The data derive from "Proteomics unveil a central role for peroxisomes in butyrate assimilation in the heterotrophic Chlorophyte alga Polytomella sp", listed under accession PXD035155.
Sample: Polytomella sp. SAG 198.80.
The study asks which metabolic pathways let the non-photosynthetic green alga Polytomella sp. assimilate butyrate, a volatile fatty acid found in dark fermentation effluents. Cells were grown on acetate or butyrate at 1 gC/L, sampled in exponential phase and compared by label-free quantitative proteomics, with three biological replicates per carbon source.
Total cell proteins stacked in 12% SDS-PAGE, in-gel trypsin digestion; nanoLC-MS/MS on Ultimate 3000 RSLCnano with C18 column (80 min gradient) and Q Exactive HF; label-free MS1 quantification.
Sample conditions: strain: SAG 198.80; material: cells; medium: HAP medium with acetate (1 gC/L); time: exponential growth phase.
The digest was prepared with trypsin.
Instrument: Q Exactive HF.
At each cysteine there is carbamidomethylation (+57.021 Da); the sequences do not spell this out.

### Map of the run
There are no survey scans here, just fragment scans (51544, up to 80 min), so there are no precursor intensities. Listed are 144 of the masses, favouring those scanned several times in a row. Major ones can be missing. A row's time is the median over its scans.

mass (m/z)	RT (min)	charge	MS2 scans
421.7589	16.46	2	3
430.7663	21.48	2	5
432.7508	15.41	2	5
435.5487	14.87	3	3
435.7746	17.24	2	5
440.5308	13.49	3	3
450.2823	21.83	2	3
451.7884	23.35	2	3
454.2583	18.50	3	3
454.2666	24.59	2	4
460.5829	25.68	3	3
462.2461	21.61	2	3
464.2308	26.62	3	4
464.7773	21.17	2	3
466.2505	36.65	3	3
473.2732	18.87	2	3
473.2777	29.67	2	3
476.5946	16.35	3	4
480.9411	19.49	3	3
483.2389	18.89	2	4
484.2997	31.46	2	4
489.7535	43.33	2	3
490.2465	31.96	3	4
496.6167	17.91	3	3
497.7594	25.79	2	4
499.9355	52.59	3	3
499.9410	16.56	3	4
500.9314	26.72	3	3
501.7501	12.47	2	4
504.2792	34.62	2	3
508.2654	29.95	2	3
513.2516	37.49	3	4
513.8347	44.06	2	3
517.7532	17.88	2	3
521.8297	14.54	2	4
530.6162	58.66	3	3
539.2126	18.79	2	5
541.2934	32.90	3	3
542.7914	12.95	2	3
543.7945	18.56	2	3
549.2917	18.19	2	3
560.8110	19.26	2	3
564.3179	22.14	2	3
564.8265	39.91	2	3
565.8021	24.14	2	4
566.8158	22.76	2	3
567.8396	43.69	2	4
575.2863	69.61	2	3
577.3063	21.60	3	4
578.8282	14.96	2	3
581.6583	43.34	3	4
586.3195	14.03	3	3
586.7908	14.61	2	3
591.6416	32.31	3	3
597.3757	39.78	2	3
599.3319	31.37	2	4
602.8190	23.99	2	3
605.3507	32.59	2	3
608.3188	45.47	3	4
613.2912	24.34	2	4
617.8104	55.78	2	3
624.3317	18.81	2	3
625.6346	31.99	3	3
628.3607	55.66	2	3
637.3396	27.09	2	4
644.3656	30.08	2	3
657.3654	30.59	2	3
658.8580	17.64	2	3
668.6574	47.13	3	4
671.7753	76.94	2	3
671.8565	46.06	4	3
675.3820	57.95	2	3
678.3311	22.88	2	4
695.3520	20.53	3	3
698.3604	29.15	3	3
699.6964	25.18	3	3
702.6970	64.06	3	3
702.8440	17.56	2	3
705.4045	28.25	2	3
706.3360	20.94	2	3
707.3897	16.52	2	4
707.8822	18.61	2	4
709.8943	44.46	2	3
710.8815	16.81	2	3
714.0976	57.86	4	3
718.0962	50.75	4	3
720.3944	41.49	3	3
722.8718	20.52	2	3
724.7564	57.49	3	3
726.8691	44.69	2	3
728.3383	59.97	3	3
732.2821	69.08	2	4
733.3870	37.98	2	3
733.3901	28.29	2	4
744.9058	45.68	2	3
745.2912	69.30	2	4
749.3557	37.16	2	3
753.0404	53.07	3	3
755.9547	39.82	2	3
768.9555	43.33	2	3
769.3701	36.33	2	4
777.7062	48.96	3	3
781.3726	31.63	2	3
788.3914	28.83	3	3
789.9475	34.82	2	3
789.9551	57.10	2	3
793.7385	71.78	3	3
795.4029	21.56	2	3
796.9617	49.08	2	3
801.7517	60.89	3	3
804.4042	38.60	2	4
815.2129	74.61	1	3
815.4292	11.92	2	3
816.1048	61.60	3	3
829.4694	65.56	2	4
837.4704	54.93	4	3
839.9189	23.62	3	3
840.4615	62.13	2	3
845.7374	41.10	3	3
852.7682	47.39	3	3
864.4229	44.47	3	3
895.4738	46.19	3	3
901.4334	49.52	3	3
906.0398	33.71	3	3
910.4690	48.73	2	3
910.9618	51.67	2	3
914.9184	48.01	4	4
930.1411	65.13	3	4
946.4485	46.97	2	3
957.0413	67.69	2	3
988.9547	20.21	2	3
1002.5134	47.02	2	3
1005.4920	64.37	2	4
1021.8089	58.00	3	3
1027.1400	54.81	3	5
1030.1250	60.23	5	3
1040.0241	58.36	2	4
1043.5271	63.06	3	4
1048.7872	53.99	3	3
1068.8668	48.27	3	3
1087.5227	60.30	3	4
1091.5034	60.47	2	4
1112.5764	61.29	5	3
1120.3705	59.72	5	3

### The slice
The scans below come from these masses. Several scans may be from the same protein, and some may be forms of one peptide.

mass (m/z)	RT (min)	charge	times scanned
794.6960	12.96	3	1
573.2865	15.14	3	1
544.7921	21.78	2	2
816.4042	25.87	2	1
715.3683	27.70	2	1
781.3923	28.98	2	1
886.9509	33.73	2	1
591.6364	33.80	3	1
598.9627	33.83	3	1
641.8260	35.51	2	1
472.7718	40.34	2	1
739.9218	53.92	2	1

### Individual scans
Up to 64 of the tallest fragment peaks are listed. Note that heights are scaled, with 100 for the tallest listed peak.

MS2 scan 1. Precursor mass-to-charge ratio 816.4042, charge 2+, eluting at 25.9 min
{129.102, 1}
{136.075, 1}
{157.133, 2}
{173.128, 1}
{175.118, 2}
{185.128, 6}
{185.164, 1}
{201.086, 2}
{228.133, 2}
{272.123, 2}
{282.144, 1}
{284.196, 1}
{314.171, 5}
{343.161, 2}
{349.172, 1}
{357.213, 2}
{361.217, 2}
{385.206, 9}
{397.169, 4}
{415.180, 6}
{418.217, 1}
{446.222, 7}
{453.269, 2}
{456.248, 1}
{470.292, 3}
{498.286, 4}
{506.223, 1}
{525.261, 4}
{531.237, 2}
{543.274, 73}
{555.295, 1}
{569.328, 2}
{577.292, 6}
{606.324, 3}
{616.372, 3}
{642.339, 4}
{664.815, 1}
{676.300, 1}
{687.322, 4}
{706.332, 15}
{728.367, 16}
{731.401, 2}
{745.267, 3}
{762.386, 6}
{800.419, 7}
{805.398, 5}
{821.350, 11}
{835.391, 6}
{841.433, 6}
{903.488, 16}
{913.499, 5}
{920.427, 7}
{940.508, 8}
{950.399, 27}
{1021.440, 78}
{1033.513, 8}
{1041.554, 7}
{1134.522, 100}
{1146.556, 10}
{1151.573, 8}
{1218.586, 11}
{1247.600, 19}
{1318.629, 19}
Likeliest peptide: LAEAILAEDESESVR (0.99)
From: R3H domain-containing protein (PPAR00522_LOCUS5020, A0A7S0YCG1, Polytomella parva)
Marked peaks: 1134.522 = y10; 1021.440 = y9; 950.399 = y8; 1318.629 = y12; 1247.600 = y11; 706.332 = y6; 821.350 = y7; 385.206 = b4; 185.128 = b2; 577.292 = y5; 314.171 = b3; 498.286 = b5; 470.292 = a5; 272.123 = internal AEA; 201.086 = internal AE; 175.118 = y1; 157.133 = a2; 361.217 = y3; 357.213 = a4

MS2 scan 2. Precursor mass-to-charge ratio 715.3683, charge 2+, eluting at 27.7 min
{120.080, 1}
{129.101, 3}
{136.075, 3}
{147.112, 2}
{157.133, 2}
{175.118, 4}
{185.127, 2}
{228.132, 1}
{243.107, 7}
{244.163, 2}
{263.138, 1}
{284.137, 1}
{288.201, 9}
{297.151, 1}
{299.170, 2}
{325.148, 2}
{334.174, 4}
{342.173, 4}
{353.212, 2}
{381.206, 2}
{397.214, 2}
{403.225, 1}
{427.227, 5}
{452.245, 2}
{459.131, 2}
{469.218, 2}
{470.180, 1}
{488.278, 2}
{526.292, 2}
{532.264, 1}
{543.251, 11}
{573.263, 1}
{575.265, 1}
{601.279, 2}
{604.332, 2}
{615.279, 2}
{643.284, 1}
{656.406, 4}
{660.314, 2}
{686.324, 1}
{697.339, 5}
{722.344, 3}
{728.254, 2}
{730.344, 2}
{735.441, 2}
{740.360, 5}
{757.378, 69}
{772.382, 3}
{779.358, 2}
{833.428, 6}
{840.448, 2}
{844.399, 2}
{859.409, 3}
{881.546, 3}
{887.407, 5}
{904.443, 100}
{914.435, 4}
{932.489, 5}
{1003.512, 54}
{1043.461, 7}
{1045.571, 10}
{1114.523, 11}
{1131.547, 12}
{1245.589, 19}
Likeliest peptide: AINQVFPQEDLR (0.99)
From: 3-oxoacyl-[acyl-carrier-protein] synthase I, chloroplastic (PPAR00522_LOCUS13650, A0A7S0YIT9, Polytomella parva)
Marked peaks: 904.443 = y7; 757.378 = y6; 1003.512 = y8; 288.201 = y2; 243.107 = internal NQ; 427.227 = b4; 342.173 = internal NQV; 175.118 = y1; 157.133 = a2; 299.170 = b3; 185.127 = b2; 526.292 = b5; 228.132 = internal IN; 403.225 = y3; 532.264 = y4; 120.080 = imm F

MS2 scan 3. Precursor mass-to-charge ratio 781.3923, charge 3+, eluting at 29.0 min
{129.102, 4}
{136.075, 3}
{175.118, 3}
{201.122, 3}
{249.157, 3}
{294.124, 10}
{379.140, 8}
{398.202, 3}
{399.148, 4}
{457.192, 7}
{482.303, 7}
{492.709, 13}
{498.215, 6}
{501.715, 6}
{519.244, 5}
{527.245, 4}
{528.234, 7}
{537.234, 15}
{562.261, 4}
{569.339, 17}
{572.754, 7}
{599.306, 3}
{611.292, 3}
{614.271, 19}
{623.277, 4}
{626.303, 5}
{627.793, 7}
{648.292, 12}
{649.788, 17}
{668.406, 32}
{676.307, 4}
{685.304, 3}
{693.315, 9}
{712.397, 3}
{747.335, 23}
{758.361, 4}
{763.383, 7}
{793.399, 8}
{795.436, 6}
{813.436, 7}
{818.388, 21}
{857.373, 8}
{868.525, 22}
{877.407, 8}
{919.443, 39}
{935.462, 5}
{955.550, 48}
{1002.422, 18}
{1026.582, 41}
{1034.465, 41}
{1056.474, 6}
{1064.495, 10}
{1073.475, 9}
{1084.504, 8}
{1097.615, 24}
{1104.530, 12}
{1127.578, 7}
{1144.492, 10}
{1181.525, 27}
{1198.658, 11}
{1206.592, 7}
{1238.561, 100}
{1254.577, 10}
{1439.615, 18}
Likeliest peptide: M(ox)DRPSSGPSAAATAASSIVSPLPR (0.90)
From: S1 motif domain-containing protein (PPAR00522_LOCUS8998, A0A7S0YEY3, Polytomella parva)
Marked peaks: 955.550 = y9; 1026.582 = y10; 668.406 = y6; 1097.615 = y11; 868.525 = y8; 614.271 = b13-H2O^2; 1002.422 = b10; 569.339 = y5; 649.788 = b14-H2O^2; 537.234 = b11^2; 492.709 = b10-H2O^2; 1198.658 = y12; 1144.492 = b12; 1073.475 = b11; 528.234 = b11-H2O^2; 457.192 = b9-H2O^2; 482.303 = y4; 572.754 = b12^2; 501.715 = b10^2; 498.215 = b4-H2O; 623.277 = b13^2; 201.122 = internal SI; 685.304 = b15-H2O^2; 175.118 = y1; 398.202 = internal PSAAA

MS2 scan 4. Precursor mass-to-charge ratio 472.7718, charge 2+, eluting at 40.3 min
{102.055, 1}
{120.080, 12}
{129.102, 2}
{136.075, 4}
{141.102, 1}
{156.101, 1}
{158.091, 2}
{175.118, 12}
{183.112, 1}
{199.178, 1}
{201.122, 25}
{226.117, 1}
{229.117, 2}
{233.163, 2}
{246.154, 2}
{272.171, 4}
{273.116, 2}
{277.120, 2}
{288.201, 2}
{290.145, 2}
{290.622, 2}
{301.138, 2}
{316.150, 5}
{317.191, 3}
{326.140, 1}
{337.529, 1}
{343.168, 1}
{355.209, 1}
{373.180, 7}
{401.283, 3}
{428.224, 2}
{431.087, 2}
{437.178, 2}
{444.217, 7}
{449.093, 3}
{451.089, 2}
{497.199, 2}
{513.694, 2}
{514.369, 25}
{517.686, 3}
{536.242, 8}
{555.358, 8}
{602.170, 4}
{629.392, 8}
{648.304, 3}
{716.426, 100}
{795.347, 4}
Likeliest peptide: DISDLILR (0.99)
From: R3H domain-containing protein (PPAR00522_LOCUS5020, A0A7S0YCG1, Polytomella parva)
Marked peaks: 716.426 = y6; 201.122 = a2; 514.369 = y4; 175.118 = y1; 629.392 = y5; 316.150 = b3; 401.283 = y3; 288.201 = y2; 229.117 = b2; 158.091 = y1-NH3

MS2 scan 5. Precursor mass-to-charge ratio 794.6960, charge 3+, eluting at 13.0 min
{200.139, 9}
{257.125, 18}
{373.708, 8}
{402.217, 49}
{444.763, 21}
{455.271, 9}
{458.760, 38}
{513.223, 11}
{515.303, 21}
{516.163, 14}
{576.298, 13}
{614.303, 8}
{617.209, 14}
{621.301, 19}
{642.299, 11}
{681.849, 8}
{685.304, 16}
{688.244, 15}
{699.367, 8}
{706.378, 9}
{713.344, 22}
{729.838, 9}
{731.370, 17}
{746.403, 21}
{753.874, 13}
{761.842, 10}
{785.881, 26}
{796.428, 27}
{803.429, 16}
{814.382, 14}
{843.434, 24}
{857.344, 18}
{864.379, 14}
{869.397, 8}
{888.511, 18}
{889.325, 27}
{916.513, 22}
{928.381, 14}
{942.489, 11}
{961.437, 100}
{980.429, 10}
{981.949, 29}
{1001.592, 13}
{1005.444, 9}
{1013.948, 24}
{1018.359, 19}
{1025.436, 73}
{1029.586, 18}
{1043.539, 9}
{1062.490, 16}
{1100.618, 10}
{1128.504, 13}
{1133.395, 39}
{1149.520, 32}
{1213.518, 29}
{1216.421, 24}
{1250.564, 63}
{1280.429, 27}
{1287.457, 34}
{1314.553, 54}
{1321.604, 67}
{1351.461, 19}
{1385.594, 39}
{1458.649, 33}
Likeliest peptide: AGQVGYVNAHATSTPAGDM(ox)AEYR (0.90)
From: 3-oxoacyl-[acyl-carrier-protein] synthase I, chloroplastic (PPAR00522_LOCUS13650, A0A7S0YIT9, Polytomella parva)
Marked peaks: 961.437 = y9-CH4SO; 1025.436 = y9; 1321.604 = y13-CH4SO; 1250.564 = y12-CH4SO; 1314.553 = y12; 1385.594 = y13; 1149.520 = y11-CH4SO; 1213.518 = y11; 981.949 = y19-CH4SO^2; 1013.948 = y19^2; 621.301 = y5-CH4SO; 257.125 = b3; 857.344 = y7; 1062.490 = y10-CH4SO; 685.304 = y5; 864.379 = y8-CH4SO; 928.381 = y8; 513.223 = y9^2; 761.842 = y14^2; 729.838 = y14-CH4SO^2; 1005.444 = y19-NH3^2

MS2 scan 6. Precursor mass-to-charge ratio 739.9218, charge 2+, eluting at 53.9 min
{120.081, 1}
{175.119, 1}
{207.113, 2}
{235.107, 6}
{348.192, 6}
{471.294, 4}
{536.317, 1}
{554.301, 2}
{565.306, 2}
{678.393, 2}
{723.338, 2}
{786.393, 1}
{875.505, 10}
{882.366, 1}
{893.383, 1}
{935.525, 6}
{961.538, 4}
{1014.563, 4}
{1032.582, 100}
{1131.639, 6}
Likeliest peptide: SFLVPGSILAGYVR (0.99)
From: S1 motif domain-containing protein (PPAR00522_LOCUS8998, A0A7S0YEY3, Polytomella parva)
Marked peaks: 1032.582 = y10; 235.107 = b2; 348.192 = b3; 935.525 = y9; 1014.563 = y10-H2O; 678.393 = y6; 207.113 = a2; 565.306 = y5; 175.119 = y1; 120.081 = imm F

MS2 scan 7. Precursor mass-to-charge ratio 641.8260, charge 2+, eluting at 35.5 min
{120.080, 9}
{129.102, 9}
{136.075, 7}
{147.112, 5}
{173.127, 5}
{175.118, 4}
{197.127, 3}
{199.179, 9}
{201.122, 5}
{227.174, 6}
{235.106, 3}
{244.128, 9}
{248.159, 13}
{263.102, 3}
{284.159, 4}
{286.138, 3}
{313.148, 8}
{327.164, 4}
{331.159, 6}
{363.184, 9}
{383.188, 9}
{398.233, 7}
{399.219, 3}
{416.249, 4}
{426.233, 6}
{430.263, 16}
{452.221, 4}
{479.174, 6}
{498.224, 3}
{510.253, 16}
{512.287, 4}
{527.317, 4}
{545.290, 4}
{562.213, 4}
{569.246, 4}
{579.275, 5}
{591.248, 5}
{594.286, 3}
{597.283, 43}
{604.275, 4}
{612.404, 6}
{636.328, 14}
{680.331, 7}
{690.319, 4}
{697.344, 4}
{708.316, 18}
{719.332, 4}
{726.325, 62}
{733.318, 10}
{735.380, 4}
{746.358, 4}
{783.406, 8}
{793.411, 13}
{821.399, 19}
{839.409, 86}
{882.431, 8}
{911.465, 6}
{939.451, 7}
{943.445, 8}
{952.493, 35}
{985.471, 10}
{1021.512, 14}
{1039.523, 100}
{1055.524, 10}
Likeliest peptide: SGVSLIESFDTK (0.99)
From: 3-oxoacyl-[acyl-carrier-protein] synthase I, chloroplastic (PPAR00522_LOCUS13650, A0A7S0YIT9, Polytomella parva)
Marked peaks: 1039.523 = y9; 839.409 = y7; 726.325 = y6; 597.283 = y5; 952.493 = y8; 821.399 = y7-H2O; 708.316 = y6-H2O; 510.253 = y4; 1021.512 = y9-H2O; 248.159 = y2; 120.080 = imm F; 129.102 = y1-H2O; 244.128 = b3; 199.179 = internal LI-CO; 363.184 = y3; 313.148 = b4-H2O; 227.174 = internal LI; 426.233 = b5-H2O; 331.159 = b4; 479.174 = internal ESFD; 201.122 = internal SL; 147.112 = y1; 579.275 = y5-H2O; 173.127 = internal SL-CO; 235.106 = internal SF; 263.102 = internal FD

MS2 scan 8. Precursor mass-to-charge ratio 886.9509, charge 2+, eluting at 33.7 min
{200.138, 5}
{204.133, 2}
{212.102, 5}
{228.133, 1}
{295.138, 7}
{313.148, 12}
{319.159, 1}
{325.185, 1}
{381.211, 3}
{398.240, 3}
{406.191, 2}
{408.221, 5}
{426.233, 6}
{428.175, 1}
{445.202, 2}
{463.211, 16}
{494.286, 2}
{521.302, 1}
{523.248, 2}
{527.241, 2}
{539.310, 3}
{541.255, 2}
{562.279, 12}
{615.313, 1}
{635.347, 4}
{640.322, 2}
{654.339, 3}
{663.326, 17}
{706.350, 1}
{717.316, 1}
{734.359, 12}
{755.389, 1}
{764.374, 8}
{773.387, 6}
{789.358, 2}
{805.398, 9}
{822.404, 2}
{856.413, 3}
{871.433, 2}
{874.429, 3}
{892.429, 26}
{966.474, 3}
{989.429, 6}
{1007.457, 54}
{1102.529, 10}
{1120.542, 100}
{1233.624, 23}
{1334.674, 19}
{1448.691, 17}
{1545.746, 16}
Likeliest peptide: NLPNTIIDSAATVGSDGK (0.99)
From: Attractin/MKLN-like beta-propeller domain-containing protein (PPAR00522_LOCUS9740, A0A7S0UVS6, Polytomella parva)
Marked peaks: 1120.542 = y12; 1007.457 = y11; 892.429 = y10; 1233.624 = y13; 1334.674 = y14; 663.326 = y7; 463.211 = y5; 734.359 = y8; 562.279 = y6; 313.148 = internal PNT; 1102.529 = y12-H2O; 805.398 = y9; 764.374 = y16-H2O^2; 295.138 = internal PNT-H2O; 773.387 = y16^2; 426.233 = internal LPNT; 200.138 = a2; 212.102 = internal PN; 635.347 = b6-H2O; 654.339 = internal PNTIID; 523.248 = b5-NH3; 406.191 = y4; 204.133 = y2; 445.202 = y5-H2O; 325.185 = b3; 319.159 = y3; 228.133 = b2

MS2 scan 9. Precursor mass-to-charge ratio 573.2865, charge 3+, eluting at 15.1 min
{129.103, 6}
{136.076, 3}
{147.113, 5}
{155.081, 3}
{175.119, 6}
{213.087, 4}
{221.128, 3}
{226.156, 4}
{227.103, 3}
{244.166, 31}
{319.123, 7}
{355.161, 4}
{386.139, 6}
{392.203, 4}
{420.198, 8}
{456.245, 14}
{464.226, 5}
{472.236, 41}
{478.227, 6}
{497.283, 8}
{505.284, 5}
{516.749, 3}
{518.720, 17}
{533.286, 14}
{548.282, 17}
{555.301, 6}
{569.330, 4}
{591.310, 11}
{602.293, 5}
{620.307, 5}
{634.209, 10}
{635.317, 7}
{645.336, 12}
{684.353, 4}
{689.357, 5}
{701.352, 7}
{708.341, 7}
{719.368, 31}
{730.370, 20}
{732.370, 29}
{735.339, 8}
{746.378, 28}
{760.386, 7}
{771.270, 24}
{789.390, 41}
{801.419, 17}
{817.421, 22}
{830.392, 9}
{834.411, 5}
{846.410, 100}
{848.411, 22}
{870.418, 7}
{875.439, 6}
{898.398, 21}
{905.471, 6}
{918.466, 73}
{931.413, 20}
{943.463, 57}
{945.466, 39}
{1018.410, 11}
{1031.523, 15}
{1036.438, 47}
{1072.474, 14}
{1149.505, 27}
Likeliest peptide: IPANHLSDGEDIPDPK (0.90)
From: S1 motif domain-containing protein (PPAR00522_LOCUS8998, A0A7S0YEY3, Polytomella parva)
Marked peaks: 244.166 = y2; 1149.505 = b11; 848.411 = b8; 1072.474 = y10; 533.286 = b5; 456.245 = y4; 870.418 = y8; 129.103 = y1-H2O; 147.113 = y1; 505.284 = a5; 569.330 = y5; 226.156 = y2-H2O; 684.353 = y6

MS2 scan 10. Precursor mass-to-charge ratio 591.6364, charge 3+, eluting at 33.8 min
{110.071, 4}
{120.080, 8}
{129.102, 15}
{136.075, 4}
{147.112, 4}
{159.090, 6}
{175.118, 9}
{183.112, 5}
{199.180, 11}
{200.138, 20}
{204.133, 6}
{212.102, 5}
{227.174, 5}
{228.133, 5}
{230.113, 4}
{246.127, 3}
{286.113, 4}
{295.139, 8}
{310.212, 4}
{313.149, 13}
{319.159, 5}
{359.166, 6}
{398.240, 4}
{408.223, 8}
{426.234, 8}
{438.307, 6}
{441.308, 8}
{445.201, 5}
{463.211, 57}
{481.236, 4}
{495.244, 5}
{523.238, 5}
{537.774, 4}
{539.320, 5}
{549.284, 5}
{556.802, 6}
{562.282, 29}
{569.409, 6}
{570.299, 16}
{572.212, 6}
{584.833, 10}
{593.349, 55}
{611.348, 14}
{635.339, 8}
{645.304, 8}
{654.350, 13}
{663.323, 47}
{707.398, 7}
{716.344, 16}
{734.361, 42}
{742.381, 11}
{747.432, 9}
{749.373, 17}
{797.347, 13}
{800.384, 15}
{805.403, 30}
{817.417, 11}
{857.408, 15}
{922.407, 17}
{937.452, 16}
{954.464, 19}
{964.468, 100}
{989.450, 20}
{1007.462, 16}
The same neutral mass as scan 8, at another charge and at about the same time. Shared peaks include scan 8's y2, y3, y5, y6, y7, y8, y9 and y11.
Likeliest peptide: NLPNTIIDSAATVGSDGK (0.98)
From: Attractin/MKLN-like beta-propeller domain-containing protein (PPAR00522_LOCUS9740, A0A7S0UVS6, Polytomella parva)
Marked peaks: 463.211 = y5; 663.323 = y7; 734.361 = y8; 805.403 = y9; 562.282 = y6; 989.450 = y11-H2O; 200.138 = a2; 1007.462 = y11; 716.344 = y8-H2O; 129.102 = y1-H2O; 313.149 = internal PNT; 635.339 = b6-H2O; 426.234 = internal LPNT; 295.139 = internal PNT-H2O; 204.133 = y2; 212.102 = internal SAA-H2O; 319.159 = y3; 228.133 = b2; 445.201 = y5-H2O; 539.320 = internal PNTII; 230.113 = internal SAA; 147.112 = y1

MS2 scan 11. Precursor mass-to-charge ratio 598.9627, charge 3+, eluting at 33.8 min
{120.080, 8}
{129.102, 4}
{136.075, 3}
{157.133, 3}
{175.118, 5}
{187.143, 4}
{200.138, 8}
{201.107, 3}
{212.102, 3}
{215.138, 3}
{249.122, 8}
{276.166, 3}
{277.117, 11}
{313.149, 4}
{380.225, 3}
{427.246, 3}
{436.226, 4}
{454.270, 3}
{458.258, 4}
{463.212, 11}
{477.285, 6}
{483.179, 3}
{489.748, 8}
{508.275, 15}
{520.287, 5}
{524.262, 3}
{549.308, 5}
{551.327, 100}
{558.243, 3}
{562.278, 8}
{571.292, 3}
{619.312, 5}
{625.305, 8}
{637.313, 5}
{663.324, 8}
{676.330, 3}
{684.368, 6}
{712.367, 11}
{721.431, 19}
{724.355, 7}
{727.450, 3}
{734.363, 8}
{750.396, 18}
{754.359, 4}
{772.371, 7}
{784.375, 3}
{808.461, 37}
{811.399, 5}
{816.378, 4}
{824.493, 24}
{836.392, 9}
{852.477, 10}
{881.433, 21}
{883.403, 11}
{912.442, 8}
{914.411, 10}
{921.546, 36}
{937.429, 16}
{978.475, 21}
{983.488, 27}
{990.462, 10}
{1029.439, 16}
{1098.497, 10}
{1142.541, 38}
Likeliest peptide: NLPNTIIDSAATVGSDGK and a sodium ion in place of a proton (+21.982 Da), position not fixed by the fragments (0.40); something unlisted (0.60)
From: Attractin/MKLN-like beta-propeller domain-containing protein (PPAR00522_LOCUS9740, A0A7S0UVS6, Polytomella parva), if the peptide is right
Marked peaks: 1029.439 = y11; 463.212 = y5; 200.138 = a2; 562.278 = y6; 734.363 = y8; 663.324 = y7; 129.102 = y1-H2O; 784.375 = y16^2

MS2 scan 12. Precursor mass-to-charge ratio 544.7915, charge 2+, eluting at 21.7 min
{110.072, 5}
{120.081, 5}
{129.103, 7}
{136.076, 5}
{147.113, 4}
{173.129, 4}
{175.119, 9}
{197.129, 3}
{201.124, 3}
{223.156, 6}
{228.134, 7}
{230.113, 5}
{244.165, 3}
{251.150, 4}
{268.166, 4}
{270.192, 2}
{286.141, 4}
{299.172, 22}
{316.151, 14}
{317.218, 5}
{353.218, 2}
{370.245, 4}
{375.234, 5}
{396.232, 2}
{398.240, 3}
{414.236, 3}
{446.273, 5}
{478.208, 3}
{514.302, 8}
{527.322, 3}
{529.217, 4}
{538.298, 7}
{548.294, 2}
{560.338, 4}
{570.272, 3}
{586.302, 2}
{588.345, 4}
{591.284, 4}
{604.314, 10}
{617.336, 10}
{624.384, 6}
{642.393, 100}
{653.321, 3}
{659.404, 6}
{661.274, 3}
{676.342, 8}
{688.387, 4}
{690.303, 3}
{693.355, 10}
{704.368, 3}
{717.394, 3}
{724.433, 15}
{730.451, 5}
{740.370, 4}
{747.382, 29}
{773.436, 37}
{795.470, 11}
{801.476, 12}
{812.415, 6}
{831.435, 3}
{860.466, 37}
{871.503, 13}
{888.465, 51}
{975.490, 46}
Likeliest peptide: LSDMPVAISR (0.99)
From: Attractin/MKLN-like beta-propeller domain-containing protein (PPAR00522_LOCUS9740, A0A7S0UVS6, Polytomella parva)
Marked peaks: 642.393 = y6; 888.465 = y8; 975.490 = y9; 773.436 = y7; 316.151 = b3; 175.119 = y1; 624.384 = y6-H2O; 446.273 = y4; 375.234 = y3; 173.129 = a2; 268.166 = internal PVA; 201.124 = b2; 197.129 = internal PV

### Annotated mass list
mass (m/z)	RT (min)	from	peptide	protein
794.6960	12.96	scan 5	AGQVGYVNAHATSTPAGDM(ox)AEYR	3-oxoacyl-[acyl-carrier-protein] synthase I, chloroplastic (A0A7S0YIT9)
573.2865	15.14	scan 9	IPANHLSDGEDIPDPK	S1 motif domain-containing protein (A0A7S0YEY3)
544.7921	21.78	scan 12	LSDMPVAISR	Attractin/MKLN-like beta-propeller domain-containing protein (A0A7S0UVS6)
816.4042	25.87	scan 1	LAEAILAEDESESVR	R3H domain-containing protein (A0A7S0YCG1)
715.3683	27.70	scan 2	AINQVFPQEDLR	3-oxoacyl-[acyl-carrier-protein] synthase I, chloroplastic (A0A7S0YIT9)
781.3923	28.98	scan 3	M(ox)DRPSSGPSAAATAASSIVSPLPR	S1 motif domain-containing protein (A0A7S0YEY3)
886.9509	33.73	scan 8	NLPNTIIDSAATVGSDGK	Attractin/MKLN-like beta-propeller domain-containing protein (A0A7S0UVS6)
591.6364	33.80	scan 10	NLPNTIIDSAATVGSDGK	Attractin/MKLN-like beta-propeller domain-containing protein (A0A7S0UVS6)
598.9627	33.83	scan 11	NLPNTIIDSAATVGSDGK with a sodium ion in place of a proton (+21.982 Da) (unlocalised) (only a guess)	Attractin/MKLN-like beta-propeller domain-containing protein (A0A7S0UVS6), if the peptide is right
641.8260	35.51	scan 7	SGVSLIESFDTK	3-oxoacyl-[acyl-carrier-protein] synthase I, chloroplastic (A0A7S0YIT9)
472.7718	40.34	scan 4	DISDLILR	R3H domain-containing protein (A0A7S0YCG1)
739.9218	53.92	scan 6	SFLVPGSILAGYVR	S1 motif domain-containing protein (A0A7S0YEY3)

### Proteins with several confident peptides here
- Scans 1 and 4: 2 peptides of R3H domain-containing protein (PPAR00522_LOCUS5020, A0A7S0YCG1, Polytomella parva). These scans cover residues 289-296 and 303-317 of its 465 residues.
- Scans 2, 5 and 7: 3 peptides of 3-oxoacyl-[acyl-carrier-protein] synthase I, chloroplastic (PPAR00522_LOCUS13650, A0A7S0YIT9, Polytomella parva). These scans cover residues 110-121 and 377-411 of its 495 residues.
- Scans 3, 6 and 9: 3 peptides of S1 motif domain-containing protein (PPAR00522_LOCUS8998, A0A7S0YEY3, Polytomella parva). These scans cover residues 71-108 and 127-142 of its 282 residues.
- Scans 8, 10 and 12: 2 peptides of Attractin/MKLN-like beta-propeller domain-containing protein (PPAR00522_LOCUS9740, A0A7S0UVS6, Polytomella parva). These scans cover residues 154-163 and 206-223 of its 441 residues. Scan 11 may belong here too.